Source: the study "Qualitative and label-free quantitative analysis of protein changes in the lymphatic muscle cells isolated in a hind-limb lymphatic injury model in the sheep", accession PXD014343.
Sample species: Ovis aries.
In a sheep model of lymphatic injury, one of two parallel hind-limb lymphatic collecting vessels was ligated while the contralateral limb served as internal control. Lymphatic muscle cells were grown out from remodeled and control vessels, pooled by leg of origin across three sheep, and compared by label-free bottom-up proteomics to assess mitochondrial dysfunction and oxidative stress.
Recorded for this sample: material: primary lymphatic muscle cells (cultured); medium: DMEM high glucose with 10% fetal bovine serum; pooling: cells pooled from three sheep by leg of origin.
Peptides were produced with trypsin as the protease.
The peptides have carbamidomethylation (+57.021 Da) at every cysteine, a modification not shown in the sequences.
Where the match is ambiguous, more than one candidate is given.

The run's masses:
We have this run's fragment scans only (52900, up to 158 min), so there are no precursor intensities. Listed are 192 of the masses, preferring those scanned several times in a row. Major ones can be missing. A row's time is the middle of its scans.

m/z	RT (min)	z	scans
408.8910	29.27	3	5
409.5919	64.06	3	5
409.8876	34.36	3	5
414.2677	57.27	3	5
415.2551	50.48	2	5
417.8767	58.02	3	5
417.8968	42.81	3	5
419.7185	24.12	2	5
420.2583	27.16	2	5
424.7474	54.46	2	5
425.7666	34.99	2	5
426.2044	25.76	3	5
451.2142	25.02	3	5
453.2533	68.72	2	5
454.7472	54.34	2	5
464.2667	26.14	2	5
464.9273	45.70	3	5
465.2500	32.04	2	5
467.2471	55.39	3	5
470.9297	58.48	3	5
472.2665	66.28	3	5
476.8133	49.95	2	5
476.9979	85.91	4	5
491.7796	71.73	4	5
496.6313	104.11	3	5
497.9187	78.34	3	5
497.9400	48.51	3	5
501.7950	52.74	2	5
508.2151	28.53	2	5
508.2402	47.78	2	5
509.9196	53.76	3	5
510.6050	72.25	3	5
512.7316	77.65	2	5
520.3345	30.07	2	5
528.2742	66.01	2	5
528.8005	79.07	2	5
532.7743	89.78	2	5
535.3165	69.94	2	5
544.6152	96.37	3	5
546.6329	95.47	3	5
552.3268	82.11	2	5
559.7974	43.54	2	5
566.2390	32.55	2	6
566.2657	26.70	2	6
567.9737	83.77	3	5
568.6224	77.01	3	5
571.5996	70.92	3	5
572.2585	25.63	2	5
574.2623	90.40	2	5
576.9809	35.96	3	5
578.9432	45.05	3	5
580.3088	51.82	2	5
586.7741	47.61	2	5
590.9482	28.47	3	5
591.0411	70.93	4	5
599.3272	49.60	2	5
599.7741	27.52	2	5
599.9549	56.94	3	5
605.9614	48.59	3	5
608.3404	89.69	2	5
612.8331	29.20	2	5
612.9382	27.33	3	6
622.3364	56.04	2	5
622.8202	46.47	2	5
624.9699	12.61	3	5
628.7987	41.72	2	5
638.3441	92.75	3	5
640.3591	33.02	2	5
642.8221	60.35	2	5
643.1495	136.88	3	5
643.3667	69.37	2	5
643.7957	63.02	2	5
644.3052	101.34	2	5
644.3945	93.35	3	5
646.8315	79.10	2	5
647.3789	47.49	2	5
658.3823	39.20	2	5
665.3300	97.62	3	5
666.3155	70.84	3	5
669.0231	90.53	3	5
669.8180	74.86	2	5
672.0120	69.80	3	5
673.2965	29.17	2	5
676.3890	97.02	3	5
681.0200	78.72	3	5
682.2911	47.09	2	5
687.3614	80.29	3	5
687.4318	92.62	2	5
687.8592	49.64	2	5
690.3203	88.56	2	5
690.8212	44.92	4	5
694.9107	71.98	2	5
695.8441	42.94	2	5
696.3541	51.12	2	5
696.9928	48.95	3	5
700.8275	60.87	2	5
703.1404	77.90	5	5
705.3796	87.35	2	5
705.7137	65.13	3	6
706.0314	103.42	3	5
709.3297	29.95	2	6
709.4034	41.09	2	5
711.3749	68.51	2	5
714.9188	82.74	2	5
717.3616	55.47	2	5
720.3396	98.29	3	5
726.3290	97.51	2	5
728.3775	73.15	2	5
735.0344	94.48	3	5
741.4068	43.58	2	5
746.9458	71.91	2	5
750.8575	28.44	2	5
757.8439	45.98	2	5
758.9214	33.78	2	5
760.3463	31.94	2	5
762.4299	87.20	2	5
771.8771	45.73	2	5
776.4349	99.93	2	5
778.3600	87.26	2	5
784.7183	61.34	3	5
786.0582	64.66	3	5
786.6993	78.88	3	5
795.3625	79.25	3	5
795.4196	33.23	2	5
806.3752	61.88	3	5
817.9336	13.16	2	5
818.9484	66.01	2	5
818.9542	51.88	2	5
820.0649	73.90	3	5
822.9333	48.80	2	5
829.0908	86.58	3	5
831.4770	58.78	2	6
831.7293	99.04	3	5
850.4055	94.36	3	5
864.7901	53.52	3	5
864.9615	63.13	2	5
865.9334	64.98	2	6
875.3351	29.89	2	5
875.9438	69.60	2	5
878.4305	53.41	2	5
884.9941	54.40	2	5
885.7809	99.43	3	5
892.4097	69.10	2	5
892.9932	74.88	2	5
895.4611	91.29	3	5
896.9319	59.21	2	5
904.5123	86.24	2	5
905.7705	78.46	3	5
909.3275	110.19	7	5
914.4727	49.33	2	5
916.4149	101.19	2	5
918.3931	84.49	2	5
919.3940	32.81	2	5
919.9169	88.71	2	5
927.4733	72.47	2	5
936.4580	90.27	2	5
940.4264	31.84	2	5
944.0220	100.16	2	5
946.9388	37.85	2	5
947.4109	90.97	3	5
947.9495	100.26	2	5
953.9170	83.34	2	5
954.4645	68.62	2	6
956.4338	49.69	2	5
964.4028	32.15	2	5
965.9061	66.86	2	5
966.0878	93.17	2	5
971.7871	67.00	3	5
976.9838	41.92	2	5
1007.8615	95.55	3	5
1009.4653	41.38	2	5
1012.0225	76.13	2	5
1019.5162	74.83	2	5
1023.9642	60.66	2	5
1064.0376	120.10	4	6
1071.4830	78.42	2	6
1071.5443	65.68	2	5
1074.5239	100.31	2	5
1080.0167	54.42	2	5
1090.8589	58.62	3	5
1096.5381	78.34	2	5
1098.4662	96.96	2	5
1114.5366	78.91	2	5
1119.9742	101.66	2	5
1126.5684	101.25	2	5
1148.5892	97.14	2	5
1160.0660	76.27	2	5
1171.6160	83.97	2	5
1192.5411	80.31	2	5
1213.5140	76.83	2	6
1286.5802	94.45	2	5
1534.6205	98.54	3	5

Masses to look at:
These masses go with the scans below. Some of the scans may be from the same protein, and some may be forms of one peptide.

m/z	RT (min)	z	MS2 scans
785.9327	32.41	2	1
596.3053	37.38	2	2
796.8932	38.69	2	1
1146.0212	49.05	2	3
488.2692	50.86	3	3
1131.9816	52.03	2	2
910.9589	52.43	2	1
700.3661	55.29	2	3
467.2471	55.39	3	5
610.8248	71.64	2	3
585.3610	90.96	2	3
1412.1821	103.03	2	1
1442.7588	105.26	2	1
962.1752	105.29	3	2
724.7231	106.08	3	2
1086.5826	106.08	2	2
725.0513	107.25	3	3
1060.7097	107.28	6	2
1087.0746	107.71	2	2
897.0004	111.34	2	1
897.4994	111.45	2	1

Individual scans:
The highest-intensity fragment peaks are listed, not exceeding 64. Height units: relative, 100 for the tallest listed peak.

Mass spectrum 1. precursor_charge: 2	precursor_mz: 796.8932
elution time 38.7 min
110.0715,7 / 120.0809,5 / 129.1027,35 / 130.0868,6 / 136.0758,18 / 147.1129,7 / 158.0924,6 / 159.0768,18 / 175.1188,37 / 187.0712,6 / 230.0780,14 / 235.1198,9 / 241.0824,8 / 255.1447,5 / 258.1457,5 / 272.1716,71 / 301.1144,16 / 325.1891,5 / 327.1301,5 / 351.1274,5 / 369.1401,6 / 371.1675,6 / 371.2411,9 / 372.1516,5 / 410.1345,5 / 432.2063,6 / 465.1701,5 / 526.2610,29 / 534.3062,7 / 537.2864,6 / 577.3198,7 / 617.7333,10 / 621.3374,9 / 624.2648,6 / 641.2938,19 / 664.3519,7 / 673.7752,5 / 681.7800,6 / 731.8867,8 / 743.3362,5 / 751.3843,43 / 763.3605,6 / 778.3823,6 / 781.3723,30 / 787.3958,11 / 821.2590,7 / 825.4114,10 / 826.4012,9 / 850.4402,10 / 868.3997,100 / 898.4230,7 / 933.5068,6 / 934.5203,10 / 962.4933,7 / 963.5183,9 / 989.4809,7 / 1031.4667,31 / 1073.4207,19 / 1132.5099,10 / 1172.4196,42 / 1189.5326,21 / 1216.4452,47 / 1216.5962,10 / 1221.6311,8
Shortlist: {"DANASGNLVSSSTLEK": "99%"}
Marked peaks:
- y_1, 147.11
- y_5, 577.32
- y_6, 664.35
- y_7, 751.38
- y_12, 1221.63
- b_2, 187.07
- b_3, 301.11
- b_4, 372.15
- b_8, 743.34
- y_1-H2O, 129.10
- y_1-NH3, 130.09
- y_2-H2O, 258.15
- a_2, 159.08

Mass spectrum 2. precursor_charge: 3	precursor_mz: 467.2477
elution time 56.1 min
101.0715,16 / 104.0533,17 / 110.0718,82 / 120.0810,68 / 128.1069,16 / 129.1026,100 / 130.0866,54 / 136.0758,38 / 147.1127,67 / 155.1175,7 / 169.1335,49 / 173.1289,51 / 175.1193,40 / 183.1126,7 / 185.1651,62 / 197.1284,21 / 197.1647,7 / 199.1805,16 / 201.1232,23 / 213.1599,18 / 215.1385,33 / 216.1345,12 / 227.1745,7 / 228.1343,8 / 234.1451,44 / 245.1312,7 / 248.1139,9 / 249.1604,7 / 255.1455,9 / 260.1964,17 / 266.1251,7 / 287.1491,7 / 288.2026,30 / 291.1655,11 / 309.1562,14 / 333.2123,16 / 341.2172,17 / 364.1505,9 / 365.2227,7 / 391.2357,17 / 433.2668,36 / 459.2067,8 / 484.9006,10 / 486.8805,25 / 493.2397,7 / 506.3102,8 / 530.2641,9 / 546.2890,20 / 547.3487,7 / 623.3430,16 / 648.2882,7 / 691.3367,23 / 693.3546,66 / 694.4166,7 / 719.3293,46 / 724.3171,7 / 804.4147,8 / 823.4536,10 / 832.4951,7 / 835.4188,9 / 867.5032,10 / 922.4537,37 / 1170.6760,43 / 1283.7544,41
Shortlist: {"VLGAHSLEEMVSK": "99%"}
Marked peaks:
- y_1, 147.11
- y_2, 234.15
- y_3, 333.21
- y_7, 835.42
- y_8, 922.45
- y_9 2+, 530.26
- b_2, 213.16
- b_4, 341.22
- y_1-H2O, 129.10
- y_1-NH3, 130.09
- y_2-H2O, 216.13
- a_2, 185.17
- int(GAH), 266.13
- int(SLEE), 459.21
- imm(M), 104.05
- imm(H), 110.07

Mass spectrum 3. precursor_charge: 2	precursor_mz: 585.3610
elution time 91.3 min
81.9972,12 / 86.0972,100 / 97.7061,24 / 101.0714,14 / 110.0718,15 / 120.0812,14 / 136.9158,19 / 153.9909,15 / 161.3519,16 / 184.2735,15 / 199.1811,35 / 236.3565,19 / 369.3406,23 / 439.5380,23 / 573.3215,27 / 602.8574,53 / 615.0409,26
Shortlist: {"IITRIQAQAR": "60%"}
Marked peaks:
- y_5, 573.32
- a_2, 199.18
- imm(L/I), 86.10
- imm(Q), 101.07

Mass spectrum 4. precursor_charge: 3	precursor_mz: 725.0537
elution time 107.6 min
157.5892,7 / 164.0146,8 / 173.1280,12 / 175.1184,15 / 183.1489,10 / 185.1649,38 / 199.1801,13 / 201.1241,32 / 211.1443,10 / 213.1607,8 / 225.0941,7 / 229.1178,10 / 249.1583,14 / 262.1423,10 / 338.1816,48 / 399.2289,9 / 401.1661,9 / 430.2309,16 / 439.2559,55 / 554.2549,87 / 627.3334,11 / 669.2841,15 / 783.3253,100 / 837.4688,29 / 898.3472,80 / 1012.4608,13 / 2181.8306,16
Shortlist: {"LVPLLDIGDIIIDGGN(+0.98)SEYR": "90%"}
Marked peaks:
- y_1, 175.12
- y_2, 338.18
- y_4, 554.25
- y_5, 669.28
- y_7, 783.33
- y_8, 898.35
- b_2, 213.16
- a_2, 185.16
- int(PL-CO), 183.15
- int(LD-CO), 201.12
- int(PL), 211.14
- int(LD), 229.12
- int(DIGD), 401.17
- int(PLLD), 439.26

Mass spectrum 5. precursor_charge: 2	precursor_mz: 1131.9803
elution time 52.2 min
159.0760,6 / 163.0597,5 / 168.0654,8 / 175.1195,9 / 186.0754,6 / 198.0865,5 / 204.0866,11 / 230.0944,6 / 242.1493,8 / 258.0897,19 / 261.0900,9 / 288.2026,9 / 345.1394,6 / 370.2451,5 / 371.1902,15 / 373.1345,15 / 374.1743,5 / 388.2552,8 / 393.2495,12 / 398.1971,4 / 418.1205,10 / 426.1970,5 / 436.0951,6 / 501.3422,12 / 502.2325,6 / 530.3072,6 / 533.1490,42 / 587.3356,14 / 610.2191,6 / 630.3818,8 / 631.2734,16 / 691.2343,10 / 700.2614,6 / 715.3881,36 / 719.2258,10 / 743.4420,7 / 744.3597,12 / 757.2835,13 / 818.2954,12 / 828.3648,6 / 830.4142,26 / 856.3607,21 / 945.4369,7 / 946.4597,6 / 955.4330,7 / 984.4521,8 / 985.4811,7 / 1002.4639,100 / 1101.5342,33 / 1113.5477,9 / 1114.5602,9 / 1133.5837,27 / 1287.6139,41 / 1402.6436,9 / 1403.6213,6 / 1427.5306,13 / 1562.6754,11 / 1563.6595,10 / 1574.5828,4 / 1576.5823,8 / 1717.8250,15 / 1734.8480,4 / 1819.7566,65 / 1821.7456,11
Shortlist: {"VGTGEPCCDWVGDDGAGHFVK": "99%"}
Marked peaks:
- y_3, 393.25
- y_4, 530.31
- y_5, 587.34
- y_7, 715.39
- y_8, 830.41
- y_9, 945.44
- y_10, 1002.46
- y_11, 1101.53
- y_12, 1287.61
- y_13, 1402.64
- y_14, 1562.68
- y_16, 1819.76
- y_10-H2O, 984.45
- b_5-H2O, 426.20
- int(GT), 159.08
- int(PC-CO), 230.09
- int(PC), 258.09
- int(GTGE), 345.14
- int(PCC), 418.12
- int(CCD), 436.10
- int(PCCD), 533.15
- int(PCCDW), 719.23
- int(PCCDWV), 818.30

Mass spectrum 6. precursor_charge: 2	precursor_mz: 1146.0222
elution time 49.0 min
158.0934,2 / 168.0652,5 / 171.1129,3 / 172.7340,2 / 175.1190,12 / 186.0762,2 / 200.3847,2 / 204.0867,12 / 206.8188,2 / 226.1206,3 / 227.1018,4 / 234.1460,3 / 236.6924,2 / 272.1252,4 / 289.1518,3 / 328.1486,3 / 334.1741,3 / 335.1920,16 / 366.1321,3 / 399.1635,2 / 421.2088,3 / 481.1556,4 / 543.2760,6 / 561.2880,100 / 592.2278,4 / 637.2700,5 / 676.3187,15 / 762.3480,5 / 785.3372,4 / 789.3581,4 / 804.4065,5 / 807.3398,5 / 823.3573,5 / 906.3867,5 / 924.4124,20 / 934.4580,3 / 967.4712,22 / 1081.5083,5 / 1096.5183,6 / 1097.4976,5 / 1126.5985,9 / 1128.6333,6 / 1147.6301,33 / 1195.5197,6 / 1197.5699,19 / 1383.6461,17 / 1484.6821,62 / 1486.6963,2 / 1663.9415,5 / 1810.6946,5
Shortlist: {"VAYSDDGVTWTEYKDPETSK": "99%"}
Marked peaks:
- y_2, 234.15
- y_3, 335.19
- y_5, 561.29
- y_6, 676.32
- y_7, 804.41
- y_8, 967.47
- y_9, 1096.52
- y_10, 1197.57
- y_11, 1383.65
- y_12, 1484.68
- b_2, 171.11
- b_3, 334.17
- b_4, 421.21
- b_8, 807.34
- b_11, 1195.52
- y_5-H2O, 543.28
- int(PE), 227.10
- int(DGV), 272.13
- int(PET), 328.15
- int(YSD), 366.13
- int(YSDD), 481.16

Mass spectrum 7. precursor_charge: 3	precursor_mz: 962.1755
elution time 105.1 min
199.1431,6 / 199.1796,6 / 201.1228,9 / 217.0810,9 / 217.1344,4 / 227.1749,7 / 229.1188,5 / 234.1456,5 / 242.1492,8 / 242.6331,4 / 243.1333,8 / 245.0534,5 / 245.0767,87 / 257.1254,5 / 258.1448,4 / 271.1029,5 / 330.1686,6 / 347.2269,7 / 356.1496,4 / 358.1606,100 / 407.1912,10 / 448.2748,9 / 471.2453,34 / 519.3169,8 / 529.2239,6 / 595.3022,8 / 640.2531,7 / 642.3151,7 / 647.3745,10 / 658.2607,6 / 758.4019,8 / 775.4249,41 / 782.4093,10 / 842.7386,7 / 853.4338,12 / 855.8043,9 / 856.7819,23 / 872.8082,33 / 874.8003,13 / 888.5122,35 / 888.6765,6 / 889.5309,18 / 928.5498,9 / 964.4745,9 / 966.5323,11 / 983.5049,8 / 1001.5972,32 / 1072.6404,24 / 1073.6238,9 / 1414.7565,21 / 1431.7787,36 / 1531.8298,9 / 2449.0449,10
Shortlist: {"DELILEGNDIELVSNSAALIQQATTVK": "90%"}
Marked peaks:
- y_3, 347.23
- y_4, 448.27
- y_5, 519.32
- y_6, 647.37
- y_7, 775.42
- y_8, 888.51
- y_9, 1001.60
- y_10, 1072.64
- y_14, 1431.78
- b_2, 245.08
- b_3, 358.16
- b_4, 471.25
- y_7-NH3, 758.40
- y_14-NH3, 1414.76
- a_2, 217.08
- a_3, 330.17
- int(LI-CO), 199.18
- int(TV), 201.12
- int(LI), 227.17
- int(DI), 229.12
- int(IQ), 242.15
- int(EL), 243.13
- int(QQ), 257.13

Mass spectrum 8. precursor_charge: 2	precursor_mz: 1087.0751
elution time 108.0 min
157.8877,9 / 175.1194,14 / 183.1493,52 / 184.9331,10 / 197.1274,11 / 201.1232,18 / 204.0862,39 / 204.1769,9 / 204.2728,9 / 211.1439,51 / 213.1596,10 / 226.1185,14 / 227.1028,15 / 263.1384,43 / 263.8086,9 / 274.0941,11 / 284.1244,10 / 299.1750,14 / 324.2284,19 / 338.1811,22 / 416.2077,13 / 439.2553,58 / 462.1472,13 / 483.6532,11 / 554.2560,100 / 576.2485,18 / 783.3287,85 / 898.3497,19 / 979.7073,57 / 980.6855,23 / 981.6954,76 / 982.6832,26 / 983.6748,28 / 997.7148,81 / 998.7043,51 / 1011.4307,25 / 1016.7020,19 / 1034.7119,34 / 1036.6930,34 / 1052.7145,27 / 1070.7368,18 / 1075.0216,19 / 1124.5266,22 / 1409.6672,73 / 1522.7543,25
Same neutral mass as scan 4, at another charge and at about the same time. Shared peaks include scan 4's b_2, y_1, y_2, y_4, y_7 and y_8.
Shortlist: {"LVPLLDIGDIIIDGGN(+0.98)SEYR": "98%"}
Marked peaks:
- y_1, 175.12
- y_2, 338.18
- y_4, 554.26
- y_7, 783.33
- y_8, 898.35
- y_9, 1011.43
- y_10, 1124.53
- y_13, 1409.67
- y_14, 1522.75
- b_2, 213.16
- int(PLL), 324.23
- int(PLLD), 439.26

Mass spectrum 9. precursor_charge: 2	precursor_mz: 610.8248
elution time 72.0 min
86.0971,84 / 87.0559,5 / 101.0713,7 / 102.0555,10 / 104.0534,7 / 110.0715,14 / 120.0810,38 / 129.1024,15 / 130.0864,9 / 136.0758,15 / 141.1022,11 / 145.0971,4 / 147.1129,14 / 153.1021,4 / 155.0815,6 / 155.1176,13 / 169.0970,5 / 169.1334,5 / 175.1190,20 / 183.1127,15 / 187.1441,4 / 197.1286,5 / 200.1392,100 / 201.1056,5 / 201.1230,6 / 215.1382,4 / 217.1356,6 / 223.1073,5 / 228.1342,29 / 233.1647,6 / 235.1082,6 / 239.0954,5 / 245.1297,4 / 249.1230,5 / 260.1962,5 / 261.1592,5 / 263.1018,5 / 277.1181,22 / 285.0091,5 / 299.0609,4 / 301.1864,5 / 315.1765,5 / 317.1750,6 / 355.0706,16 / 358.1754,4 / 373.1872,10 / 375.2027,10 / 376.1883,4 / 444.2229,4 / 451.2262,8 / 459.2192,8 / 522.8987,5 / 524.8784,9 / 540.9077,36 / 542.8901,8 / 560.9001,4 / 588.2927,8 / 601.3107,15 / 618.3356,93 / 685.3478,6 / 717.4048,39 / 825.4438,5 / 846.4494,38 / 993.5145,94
Shortlist: {"NIFEVPFQAR": "99%"}
Marked peaks:
- y_1, 175.12
- y_5, 618.34
- y_6, 717.40
- y_7, 846.45
- y_8, 993.51
- b_2, 228.13
- b_3, 375.20
- y_5-NH3, 601.31
- b_3-NH3, 358.18
- a_1, 87.06
- a_2, 200.14
- int(VP-CO), 169.13
- int(VP), 197.13
- int(PF-CO), 217.14
- int(IF-CO), 233.16
- int(PF), 245.13
- int(FE-CO), 249.12
- int(IF), 261.16
- int(FE), 277.12
- int(PFQ), 373.19
- int(FEV), 376.19
- int(PFQA), 444.22
- imm(L/I), 86.10
- imm(Q), 101.07
- imm(E), 102.06
- imm(F), 120.08

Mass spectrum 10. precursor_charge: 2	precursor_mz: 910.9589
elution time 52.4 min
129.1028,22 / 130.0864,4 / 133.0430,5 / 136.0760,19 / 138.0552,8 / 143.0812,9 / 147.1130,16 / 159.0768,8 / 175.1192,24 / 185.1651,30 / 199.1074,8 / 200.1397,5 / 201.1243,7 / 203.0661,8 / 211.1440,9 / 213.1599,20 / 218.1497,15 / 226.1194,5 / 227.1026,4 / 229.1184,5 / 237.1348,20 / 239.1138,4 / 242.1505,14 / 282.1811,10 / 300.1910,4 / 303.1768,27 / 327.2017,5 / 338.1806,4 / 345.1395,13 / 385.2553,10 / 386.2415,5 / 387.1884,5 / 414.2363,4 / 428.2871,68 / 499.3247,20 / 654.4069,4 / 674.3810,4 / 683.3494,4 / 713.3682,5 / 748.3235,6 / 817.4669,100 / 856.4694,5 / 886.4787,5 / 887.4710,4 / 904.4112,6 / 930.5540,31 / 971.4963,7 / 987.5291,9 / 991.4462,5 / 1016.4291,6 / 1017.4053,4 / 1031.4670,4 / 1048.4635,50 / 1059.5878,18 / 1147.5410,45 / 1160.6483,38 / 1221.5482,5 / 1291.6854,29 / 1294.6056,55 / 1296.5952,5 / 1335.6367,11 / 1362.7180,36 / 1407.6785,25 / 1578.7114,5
Shortlist: {"DKGILFVGSGVSGGEDGAR": "98%"}
Marked peaks:
- y_1, 175.12
- y_3, 303.18
- y_8, 748.32
- y_10, 904.41
- y_11, 991.45
- y_12, 1048.46
- y_13, 1147.54
- y_14, 1294.61
- y_15, 1407.68
- b_4, 414.24
- b_6, 674.38
- b_12, 1160.65
- b_2-H2O, 226.12
- b_2-NH3, 227.10
- a_4, 386.24
Apparently also in the isolation window: AASDIAMTELPPTHPIR, charge 2, m/z 910.47; its peaks: b_2 143.08, b_4 345.14, y_3 385.26, y_7 817.47, y_8 930.55, y_11 1291.69, y_12 1362.72

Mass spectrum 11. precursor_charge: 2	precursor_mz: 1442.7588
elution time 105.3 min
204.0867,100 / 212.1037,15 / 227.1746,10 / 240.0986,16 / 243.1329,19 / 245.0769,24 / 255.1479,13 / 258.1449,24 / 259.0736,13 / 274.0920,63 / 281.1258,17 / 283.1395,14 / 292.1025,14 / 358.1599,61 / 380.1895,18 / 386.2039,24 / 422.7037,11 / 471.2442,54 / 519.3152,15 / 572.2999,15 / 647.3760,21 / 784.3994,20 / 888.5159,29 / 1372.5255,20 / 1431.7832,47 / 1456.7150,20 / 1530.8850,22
Same neutral mass as scan 7, at another charge and at about the same time. Recurring here: scan 7's b_2, b_3, b_4, y_5, y_6, y_8 and y_14.
Shortlist: {"DELILEGNDIELVSNSAALIQQATTVK": "90%"}
Marked peaks:
- y_5, 519.32
- y_6, 647.38
- y_8, 888.52
- y_14, 1431.78
- b_2, 245.08
- b_3, 358.16
- b_4, 471.24

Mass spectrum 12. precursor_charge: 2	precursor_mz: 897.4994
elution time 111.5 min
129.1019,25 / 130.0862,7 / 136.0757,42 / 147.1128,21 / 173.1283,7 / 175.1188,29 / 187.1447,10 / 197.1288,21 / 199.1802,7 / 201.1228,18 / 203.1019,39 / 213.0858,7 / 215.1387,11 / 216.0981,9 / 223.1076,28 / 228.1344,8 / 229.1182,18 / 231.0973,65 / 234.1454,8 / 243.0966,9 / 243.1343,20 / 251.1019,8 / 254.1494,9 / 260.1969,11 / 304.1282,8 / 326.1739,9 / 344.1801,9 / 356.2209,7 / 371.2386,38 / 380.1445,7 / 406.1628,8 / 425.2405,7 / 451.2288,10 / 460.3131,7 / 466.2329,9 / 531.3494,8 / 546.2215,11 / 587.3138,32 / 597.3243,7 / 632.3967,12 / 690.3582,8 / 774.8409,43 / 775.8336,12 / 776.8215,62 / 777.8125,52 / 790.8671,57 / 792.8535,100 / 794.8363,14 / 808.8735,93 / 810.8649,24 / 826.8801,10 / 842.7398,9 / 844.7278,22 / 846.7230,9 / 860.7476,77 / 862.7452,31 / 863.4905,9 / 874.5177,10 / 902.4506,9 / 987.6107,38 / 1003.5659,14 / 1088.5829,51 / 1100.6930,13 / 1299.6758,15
Shortlist: {"TELDSFLIEITASILK at M+1": "99%"}
Marked peaks:
- y_1, 147.11
- y_2, 260.20
- y_4, 460.31
- y_5, 531.35
- y_6, 632.40
- y_8, 874.52
- y_9, 987.61
- y_10, 1100.69
- b_2, 231.10
- b_3, 344.18
- y_1-H2O, 129.10
- y_1-NH3, 130.09
- b_2-H2O, 213.09
- b_3-H2O, 326.17
- a_2, 203.10

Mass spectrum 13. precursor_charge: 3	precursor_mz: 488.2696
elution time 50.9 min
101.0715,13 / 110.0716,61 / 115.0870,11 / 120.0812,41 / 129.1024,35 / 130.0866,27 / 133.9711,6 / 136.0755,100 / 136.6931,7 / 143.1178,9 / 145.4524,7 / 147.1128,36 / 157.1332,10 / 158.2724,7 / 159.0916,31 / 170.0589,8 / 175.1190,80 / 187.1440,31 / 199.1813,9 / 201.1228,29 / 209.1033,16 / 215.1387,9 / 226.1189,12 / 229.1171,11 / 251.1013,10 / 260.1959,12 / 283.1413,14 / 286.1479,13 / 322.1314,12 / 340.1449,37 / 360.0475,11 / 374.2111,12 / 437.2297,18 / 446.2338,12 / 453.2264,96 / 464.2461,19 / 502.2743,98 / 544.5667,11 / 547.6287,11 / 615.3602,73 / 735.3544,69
Shortlist: {"HAMLPANLIQAQR": "99%"}
Marked peaks:
- y_1, 175.12
- y_3, 374.21
- y_4, 502.27
- y_5, 615.36
- b_2, 209.10
- b_3, 340.14
- b_4, 453.23
- b_7, 735.35
- y_2-NH3, 286.15
- b_3-H2O, 322.13
- int(PAN), 283.14
- imm(Q), 101.07
- imm(H), 110.07

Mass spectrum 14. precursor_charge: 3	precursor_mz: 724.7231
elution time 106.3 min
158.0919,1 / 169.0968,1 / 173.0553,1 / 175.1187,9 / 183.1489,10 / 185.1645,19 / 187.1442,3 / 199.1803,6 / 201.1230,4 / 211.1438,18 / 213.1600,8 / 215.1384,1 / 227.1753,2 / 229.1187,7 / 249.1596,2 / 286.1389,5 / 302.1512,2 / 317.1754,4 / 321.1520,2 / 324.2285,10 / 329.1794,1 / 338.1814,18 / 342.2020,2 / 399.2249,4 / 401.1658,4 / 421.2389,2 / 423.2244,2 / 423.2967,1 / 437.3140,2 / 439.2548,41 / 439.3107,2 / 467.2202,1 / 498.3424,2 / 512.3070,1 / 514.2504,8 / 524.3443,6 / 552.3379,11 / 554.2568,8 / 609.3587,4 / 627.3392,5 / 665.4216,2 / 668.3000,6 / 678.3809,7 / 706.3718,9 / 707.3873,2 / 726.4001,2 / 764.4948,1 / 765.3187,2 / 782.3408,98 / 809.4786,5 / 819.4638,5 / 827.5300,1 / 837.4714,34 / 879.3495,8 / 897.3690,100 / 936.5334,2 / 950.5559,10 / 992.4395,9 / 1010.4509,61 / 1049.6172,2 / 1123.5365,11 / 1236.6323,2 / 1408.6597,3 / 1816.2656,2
Compared with scan 8, this peptide measures about 0.99 Da lighter. The peaks in common include scan 8's b_2, y_1, y_2 and y_4. Shifted by that mass: that scan's y_7 to 782.34, y_8 to 897.37, y_9 to 1010.45, y_10 to 1123.54, y_13 to 1408.66.
Shortlist: {"LVPLLDIGDIIIDGGNSEYR": "99%"}
Marked peaks:
- y_1, 175.12
- y_2, 338.18
- y_3, 467.22
- y_4, 554.26
- y_5, 668.30
- y_7, 782.34
- y_8, 897.37
- y_9, 1010.45
- y_10, 1123.54
- y_11, 1236.63
- y_13, 1408.66
- b_2, 213.16
- b_4, 423.30
- b_7, 764.49
- b_9, 936.53
- b_10, 1049.62
- y_1-NH3, 158.09
- y_2-NH3, 321.15
- y_7-NH3, 765.32
- y_8-H2O, 879.35
- y_9-H2O, 992.44
- a_2, 185.16
- int(GD), 173.06
- int(PL-CO), 183.15
- int(LL-CO), 199.18
- int(LD-CO), 201.12
- int(PL), 211.14
- int(LL), 227.18
- int(LD), 229.12
- int(DIG), 286.14
- int(PLL), 324.23
- int(LLD), 342.20
- int(LDIG), 399.22
- int(DIGD), 401.17
- int(PLLD), 439.25
- int(PLLDI), 552.34
- int(PLLDIG), 609.36

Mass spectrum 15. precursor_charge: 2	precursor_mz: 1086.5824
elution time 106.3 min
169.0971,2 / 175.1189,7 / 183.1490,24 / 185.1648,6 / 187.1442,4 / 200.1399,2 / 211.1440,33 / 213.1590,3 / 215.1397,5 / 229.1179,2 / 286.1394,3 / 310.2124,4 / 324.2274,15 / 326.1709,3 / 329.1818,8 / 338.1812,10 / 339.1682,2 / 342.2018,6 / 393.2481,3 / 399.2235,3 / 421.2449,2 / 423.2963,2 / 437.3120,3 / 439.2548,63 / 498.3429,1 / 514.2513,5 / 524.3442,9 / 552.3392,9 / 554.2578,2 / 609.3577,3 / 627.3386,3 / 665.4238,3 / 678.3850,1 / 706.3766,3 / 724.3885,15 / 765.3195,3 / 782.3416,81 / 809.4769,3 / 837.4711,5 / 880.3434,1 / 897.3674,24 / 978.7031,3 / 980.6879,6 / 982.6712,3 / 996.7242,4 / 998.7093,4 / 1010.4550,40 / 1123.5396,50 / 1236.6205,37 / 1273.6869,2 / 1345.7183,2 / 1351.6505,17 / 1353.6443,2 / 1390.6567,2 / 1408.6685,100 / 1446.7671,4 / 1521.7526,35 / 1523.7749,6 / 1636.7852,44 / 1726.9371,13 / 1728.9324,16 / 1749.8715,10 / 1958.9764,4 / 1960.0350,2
The same neutral mass as scan 14, at another charge and at about the same time. Shared peaks include scan 14's y_2, y_4, y_7, y_8, y_9, y_10, y_11 and y_13.
Shortlist: {"LVPLLDIGDIIIDGGNSEYR": "99%"}
Marked peaks:
- y_1, 175.12
- y_2, 338.18
- y_4, 554.26
- y_7, 782.34
- y_8, 897.37
- y_9, 1010.46
- y_10, 1123.54
- y_11, 1236.62
- y_12, 1351.65
- y_13, 1408.67
- y_14, 1521.75
- y_15, 1636.79
- y_16, 1749.87
- b_2, 213.16
- b_3, 310.21
- b_4, 423.30
- y_7-NH3, 765.32
- y_8-NH3, 880.34
- y_13-H2O, 1390.66
- a_2, 185.16
- int(PL-CO), 183.15
- int(PL), 211.14
- int(LD), 229.12
- int(DIG), 286.14
- int(PLL), 324.23
- int(LLD), 342.20
- int(LDIG), 399.22
- int(PLLD), 439.25
- int(PLLDI), 552.34
- int(PLLDIG), 609.36

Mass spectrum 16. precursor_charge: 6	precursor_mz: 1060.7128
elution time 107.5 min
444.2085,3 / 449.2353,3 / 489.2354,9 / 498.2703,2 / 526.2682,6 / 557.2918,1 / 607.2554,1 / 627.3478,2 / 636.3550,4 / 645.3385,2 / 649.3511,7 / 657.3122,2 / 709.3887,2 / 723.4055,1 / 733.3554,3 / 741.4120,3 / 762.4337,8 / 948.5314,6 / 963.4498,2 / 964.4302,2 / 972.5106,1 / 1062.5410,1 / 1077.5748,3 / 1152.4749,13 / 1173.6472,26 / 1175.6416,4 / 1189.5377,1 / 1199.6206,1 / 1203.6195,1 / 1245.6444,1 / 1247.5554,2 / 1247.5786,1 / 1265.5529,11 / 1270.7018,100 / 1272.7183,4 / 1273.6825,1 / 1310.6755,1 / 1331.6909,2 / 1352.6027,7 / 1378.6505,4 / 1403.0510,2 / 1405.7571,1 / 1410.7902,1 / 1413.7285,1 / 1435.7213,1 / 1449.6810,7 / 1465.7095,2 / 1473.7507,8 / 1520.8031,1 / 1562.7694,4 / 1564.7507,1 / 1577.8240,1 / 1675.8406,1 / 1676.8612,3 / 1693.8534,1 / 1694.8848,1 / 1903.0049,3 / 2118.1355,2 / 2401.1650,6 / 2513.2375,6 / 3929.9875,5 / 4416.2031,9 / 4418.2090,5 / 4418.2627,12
Shortlist: none found

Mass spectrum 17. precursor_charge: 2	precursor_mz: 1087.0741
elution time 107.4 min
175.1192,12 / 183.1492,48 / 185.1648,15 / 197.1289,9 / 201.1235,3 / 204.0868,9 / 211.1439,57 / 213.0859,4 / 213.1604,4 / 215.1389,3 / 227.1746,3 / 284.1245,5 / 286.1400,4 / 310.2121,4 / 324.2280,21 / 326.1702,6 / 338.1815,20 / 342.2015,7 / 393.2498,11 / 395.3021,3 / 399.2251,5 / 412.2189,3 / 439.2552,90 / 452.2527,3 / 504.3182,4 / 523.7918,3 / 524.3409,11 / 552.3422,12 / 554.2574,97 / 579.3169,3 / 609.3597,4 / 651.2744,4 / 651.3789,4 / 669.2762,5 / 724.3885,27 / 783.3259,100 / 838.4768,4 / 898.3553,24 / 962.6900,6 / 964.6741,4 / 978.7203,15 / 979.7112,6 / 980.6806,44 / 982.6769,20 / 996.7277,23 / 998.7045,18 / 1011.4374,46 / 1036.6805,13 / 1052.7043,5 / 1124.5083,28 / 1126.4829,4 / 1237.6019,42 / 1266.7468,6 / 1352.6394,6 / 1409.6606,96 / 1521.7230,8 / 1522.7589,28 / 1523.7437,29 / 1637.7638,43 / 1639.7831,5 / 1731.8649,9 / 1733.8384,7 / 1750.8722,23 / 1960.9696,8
Same precursor as scan 8. Recurring here: scan 8's y_2, y_4, y_7, y_8, y_9, y_10, y_13 and y_14.
Shortlist: {"LVPLLDIGDIIIDGGN(+0.98)SEYR": "98%"}
Marked peaks:
- y_1, 175.12
- y_2, 338.18
- y_4, 554.26
- y_5, 669.28
- y_7, 783.33
- y_8, 898.36
- y_9, 1011.44
- y_10, 1124.51
- y_11, 1237.60
- y_12, 1352.64
- y_13, 1409.66
- y_14, 1522.76
- y_15, 1637.76
- y_16, 1750.87
- y_18, 1960.97
- b_2, 213.16
- b_3, 310.21
- y_5-H2O, 651.27
- y_16-NH3, 1733.84
- a_2, 185.16
- int(PL-CO), 183.15
- int(VP), 197.13
- int(PL), 211.14
- int(LL), 227.17
- int(DIG), 286.14
- int(PLL), 324.23
- int(LLD), 342.20
- int(LDIG), 399.23
- int(PLLD), 439.26
- int(PLLDI), 552.34
- int(PLLDIG), 609.36

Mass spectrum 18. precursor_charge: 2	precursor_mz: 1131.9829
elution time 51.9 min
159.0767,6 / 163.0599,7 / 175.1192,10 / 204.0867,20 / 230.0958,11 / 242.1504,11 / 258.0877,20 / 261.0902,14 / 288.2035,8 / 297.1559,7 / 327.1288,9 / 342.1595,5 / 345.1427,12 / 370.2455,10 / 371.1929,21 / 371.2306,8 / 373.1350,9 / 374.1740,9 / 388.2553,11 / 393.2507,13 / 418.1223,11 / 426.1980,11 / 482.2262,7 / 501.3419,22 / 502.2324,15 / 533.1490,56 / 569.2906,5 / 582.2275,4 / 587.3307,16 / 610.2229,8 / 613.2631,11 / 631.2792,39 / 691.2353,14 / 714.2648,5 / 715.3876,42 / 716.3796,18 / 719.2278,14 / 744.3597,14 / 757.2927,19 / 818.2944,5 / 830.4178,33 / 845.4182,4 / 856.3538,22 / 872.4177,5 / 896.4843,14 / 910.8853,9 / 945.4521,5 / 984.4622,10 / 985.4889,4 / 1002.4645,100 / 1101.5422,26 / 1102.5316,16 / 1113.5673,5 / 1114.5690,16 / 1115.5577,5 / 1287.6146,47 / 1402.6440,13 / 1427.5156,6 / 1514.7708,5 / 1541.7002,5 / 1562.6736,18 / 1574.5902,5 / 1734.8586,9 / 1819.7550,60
Same precursor as scan 5 and at about the same time. Recurring here: scan 5's y_8, y_9, y_10, y_11, y_12, y_13, y_14 and y_16.
Shortlist: {"VGTGEPCCDWVGDDGAGHFVK": "99%"}
Marked peaks:
- y_3, 393.25
- y_5, 587.33
- y_7, 715.39
- y_8, 830.42
- y_9, 945.45
- y_10, 1002.46
- y_11, 1101.54
- y_12, 1287.61
- y_13, 1402.64
- y_14, 1562.67
- y_16, 1819.76
- y_10-H2O, 984.46
- b_4-H2O, 297.16
- b_5-H2O, 426.20
- int(GT), 159.08
- int(GHF), 342.16
- int(GTGE), 345.14
- int(PCC), 418.12
- int(PCCD), 533.15
- int(PCCDW), 719.23
- int(PCCDWV), 818.29

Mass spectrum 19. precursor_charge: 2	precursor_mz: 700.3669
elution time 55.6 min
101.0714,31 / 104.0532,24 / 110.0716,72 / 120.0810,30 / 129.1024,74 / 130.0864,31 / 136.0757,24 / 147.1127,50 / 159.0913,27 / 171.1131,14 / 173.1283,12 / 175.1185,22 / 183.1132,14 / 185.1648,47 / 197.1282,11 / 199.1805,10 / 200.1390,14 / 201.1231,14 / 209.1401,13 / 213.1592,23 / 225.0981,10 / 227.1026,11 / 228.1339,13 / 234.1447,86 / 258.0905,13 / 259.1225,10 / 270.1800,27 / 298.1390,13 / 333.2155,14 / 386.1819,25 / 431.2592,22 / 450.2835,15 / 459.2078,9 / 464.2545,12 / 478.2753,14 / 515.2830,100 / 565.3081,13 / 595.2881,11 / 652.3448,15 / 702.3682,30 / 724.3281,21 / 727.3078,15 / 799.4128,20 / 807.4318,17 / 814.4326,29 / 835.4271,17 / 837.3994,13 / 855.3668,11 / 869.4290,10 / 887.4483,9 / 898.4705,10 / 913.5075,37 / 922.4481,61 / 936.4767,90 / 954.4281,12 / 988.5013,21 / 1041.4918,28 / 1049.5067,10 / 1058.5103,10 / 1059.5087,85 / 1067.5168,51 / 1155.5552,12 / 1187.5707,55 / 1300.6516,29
The same neutral mass as scan 2, in a different charge state and at about the same time. Recurring here: that scan's b_2, y_1, y_2, y_3, y_7 and y_8.
Shortlist: {"VLGAHSLEEMVSK": "99%"}
Marked peaks:
- y_1, 147.11
- y_2, 234.14
- y_3, 333.22
- y_4, 464.25
- y_7, 835.43
- y_8, 922.45
- y_9, 1059.51
- y_11, 1187.57
- y_12, 1300.65
- b_2, 213.16
- b_3, 270.18
- b_5, 478.28
- b_6, 565.31
- b_8, 807.43
- b_9, 936.48
- b_10, 1067.52
- y_1-H2O, 129.10
- y_1-NH3, 130.09
- y_9-H2O, 1041.49
- b_10-H2O, 1049.51
- a_2, 185.16
- a_5, 450.28
- int(LG), 171.11
- int(SL-CO), 173.13
- int(SL-H2O), 183.11
- int(SL), 201.12
- int(HS), 225.10
- int(SLEE), 459.21
- imm(M), 104.05
- imm(H), 110.07

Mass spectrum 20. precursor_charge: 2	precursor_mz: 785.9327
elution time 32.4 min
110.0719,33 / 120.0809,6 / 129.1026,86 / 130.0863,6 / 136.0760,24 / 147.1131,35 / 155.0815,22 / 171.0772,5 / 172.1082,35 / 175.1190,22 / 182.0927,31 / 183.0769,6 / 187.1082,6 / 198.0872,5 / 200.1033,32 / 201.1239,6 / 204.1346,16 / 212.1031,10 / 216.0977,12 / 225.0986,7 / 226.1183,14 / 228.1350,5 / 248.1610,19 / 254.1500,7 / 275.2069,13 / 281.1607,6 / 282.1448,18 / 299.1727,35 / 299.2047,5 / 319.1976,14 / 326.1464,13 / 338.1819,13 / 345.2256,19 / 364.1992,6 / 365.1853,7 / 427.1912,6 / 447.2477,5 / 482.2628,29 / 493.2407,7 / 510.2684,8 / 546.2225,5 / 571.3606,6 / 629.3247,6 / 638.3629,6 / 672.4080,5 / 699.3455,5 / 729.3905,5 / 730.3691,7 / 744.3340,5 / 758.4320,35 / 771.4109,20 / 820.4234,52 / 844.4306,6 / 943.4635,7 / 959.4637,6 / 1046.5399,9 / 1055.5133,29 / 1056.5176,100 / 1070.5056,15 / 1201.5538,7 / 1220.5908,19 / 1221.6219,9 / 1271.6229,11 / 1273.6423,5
Shortlist: {"LKGPQNIPFEGDKK": "90%"}
Marked peaks:
- y_1, 147.11
- y_2, 275.21
- y_7, 820.42
- y_13 2+, 729.39
- b_3, 299.20
- b_6, 638.36
- y_1-H2O, 129.10
- y_1-NH3, 130.09
- imm(F), 120.08

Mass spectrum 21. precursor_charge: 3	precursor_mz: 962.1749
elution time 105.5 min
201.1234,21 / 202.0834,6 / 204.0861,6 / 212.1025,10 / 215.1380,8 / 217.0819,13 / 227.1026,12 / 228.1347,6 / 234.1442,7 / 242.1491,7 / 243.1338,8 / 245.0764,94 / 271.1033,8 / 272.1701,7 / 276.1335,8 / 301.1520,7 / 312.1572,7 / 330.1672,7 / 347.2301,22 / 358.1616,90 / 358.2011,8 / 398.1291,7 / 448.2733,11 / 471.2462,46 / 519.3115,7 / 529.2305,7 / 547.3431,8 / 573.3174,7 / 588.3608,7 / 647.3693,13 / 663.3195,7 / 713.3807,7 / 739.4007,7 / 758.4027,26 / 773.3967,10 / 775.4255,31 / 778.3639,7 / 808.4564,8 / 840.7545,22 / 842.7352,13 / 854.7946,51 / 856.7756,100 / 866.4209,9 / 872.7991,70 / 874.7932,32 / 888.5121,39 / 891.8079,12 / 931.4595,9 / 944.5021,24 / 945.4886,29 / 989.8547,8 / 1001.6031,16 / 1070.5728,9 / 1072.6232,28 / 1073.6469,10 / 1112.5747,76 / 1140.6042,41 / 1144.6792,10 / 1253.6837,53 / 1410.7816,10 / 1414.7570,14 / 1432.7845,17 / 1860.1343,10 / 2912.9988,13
Same neutral mass as scan 11, in a different charge state and at about the same time. Shared peaks include that scan's b_2, b_3, b_4, y_5, y_6 and y_8.
Shortlist: {"DELILEGNDIELVSNSAALIQQATTVK": "90%"}
Marked peaks:
- y_3, 347.23
- y_4, 448.27
- y_5, 519.31
- y_6, 647.37
- y_7, 775.43
- y_8, 888.51
- y_9, 1001.60
- y_10, 1072.62
- b_2, 245.08
- b_3, 358.16
- b_4, 471.25
- b_6, 713.38
- y_7-NH3, 758.40
- y_14-NH3, 1414.76
- b_8-H2O, 866.42
- a_2, 217.08
- a_3, 330.17
- int(VSN), 301.15

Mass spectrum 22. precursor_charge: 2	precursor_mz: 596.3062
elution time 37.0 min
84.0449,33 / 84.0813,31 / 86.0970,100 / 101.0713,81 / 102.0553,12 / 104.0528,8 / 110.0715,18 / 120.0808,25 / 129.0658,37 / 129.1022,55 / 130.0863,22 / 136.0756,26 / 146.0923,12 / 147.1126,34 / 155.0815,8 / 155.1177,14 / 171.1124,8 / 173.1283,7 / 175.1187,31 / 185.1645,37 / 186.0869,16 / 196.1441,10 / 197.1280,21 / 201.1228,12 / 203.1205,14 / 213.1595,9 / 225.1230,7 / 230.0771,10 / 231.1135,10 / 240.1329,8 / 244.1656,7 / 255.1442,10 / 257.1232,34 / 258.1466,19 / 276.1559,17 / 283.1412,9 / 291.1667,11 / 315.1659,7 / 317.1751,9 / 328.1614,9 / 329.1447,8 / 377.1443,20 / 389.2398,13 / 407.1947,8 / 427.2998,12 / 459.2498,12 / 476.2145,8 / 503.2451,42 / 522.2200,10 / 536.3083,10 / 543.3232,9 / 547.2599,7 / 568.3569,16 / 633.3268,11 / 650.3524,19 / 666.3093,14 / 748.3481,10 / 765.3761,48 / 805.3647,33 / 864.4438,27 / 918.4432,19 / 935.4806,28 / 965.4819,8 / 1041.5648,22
Shortlist: {"AGQAVDNFIEK": "99%"}
Marked peaks:
- y_1, 147.11
- y_2, 276.16
- y_3, 389.24
- y_4, 536.31
- y_5, 650.35
- y_6, 765.38
- y_7, 864.44
- y_8, 935.48
- b_2, 129.07
- b_3, 257.12
- b_4, 328.16
- y_1-H2O, 129.10
- y_1-NH3, 130.09
- y_2-H2O, 258.15
- y_5-NH3, 633.33
- y_6-NH3, 748.35
- a_2, 101.07
- int(AV), 171.11
- int(GQ), 186.09
- int(DN), 230.08
- int(VDN), 329.14
- int(DNF), 377.14
- int(VDNF), 476.21
- imm(E-H2O), 84.04
- imm(K-NH3), 84.08
- imm(L/I), 86.10
- imm(E), 102.06
- imm(F), 120.08

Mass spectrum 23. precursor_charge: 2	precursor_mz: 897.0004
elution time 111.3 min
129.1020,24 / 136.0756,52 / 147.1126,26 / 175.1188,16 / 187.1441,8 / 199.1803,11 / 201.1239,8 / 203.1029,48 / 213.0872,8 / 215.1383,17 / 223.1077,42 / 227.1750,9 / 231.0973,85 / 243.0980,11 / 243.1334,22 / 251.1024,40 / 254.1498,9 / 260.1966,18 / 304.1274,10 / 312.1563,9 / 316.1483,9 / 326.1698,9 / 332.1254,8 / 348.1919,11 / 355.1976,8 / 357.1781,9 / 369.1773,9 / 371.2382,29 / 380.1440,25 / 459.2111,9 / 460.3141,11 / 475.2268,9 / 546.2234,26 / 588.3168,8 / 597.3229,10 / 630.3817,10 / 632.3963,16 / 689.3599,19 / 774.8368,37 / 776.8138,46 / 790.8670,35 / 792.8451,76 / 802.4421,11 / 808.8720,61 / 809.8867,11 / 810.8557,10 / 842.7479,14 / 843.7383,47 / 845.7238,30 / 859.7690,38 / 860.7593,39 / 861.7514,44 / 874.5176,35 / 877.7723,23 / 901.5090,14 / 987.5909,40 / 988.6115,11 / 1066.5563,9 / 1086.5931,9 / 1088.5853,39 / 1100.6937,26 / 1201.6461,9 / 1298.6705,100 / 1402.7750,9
Shortlist: {"TELDSFLIEITASILK": "99%"}
Marked peaks:
- y_1, 147.11
- y_2, 260.20
- y_4, 460.31
- y_6, 632.40
- y_8, 874.52
- y_10, 1100.69
- b_2, 231.10
- b_4, 459.21
- y_1-H2O, 129.10
- b_2-H2O, 213.09
- b_3-H2O, 326.17
- a_2, 203.10
- int(LDS), 316.15
- int(SFL), 348.19

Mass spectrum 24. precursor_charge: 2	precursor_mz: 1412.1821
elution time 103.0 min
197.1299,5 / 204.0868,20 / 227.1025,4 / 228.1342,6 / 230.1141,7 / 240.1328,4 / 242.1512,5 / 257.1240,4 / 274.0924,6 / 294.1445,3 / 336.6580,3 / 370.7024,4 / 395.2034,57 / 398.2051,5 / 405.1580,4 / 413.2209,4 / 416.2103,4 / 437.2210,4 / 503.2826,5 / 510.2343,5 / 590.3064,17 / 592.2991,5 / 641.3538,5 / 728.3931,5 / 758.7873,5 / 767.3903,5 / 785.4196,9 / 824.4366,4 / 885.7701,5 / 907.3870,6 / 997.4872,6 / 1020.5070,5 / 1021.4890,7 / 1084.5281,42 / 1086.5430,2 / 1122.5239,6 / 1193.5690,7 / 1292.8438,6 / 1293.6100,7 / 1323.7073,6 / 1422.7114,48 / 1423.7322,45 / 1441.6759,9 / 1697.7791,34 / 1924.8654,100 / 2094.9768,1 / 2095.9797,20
Shortlist: {"AISTGVQAGIPMPCFTTALSFYDGYR": "90%"}
Marked peaks:
- y_3, 395.20
- y_4, 510.23
- y_7, 907.39
- y_11, 1293.61
- y_14, 1697.78
- y_18, 2095.98
- b_8, 728.39
- b_9, 785.42
- b_9-H2O, 767.39
- int(AGI), 242.15
- int(QAG), 257.12
- int(PCF), 405.16

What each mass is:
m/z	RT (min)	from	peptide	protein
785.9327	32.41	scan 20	LKGPQNIPFEGDKK	PGD
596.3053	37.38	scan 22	AGQAVDNFIEK	PGD
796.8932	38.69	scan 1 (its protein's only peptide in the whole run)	DANASGNLVSSSTLEK	PAWR (rests on one peptide)
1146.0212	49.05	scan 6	VAYSDDGVTWTEYKDPETSK	Hyaluronan and proteoglycan link protein 3 (A0A835ZXX5)
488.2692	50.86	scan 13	HAMLPANLIQAQR	PGD
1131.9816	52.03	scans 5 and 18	VGTGEPCCDWVGDDGAGHFVK	PGD
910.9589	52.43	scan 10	DKGILFVGSGVSGGEDGAR	PGD
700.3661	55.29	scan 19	VLGAHSLEEMVSK	PGD
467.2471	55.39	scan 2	VLGAHSLEEMVSK	PGD
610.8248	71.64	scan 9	NIFEVPFQAR	Hyaluronan and proteoglycan link protein 3 (A0A835ZXX5)
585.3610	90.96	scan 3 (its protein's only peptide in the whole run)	IITRIQAQAR (uncertain)	MYH6, if the peptide is right (rests on one peptide)
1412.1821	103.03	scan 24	AISTGVQAGIPMPCFTTALSFYDGYR	PGD
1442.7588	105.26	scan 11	DELILEGNDIELVSNSAALIQQATTVK	Large ribosomal subunit protein uL6 (A0A6P3EA32)
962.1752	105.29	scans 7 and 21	DELILEGNDIELVSNSAALIQQATTVK	Large ribosomal subunit protein uL6 (A0A6P3EA32)
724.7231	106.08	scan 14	LVPLLDIGDIIIDGGNSEYR	PGD
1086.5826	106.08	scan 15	LVPLLDIGDIIIDGGNSEYR	PGD
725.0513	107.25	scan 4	LVPLLDIGDIIIDGGN(+0.98)SEYR	PGD
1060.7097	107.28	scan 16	not assigned	-
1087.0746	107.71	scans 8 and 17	LVPLLDIGDIIIDGGN(+0.98)SEYR	PGD
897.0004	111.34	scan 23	TELDSFLIEITASILK	PGD
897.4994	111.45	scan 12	TELDSFLIEITASILK at M+1	PGD

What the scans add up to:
- Scans 2, 4, 5, 8, 10, 12, 13, 14, 15, 17, 18, 19, 20, 22, 23 and 24: 9 peptides of 6-phosphogluconate dehydrogenase, decarboxylating (PGD, P00349). These scans cover residues 52-64, 77-107, 118-136, 164-184, 226-241, 304-317 and 409-447 of its 483 residues.
- Scans 6 and 9: 2 peptides of Hyaluronan and proteoglycan link protein 3 (JEQ12_007709, A0A835ZXX5). These scans cover residues 364-383 and 399-408 of its 805 residues.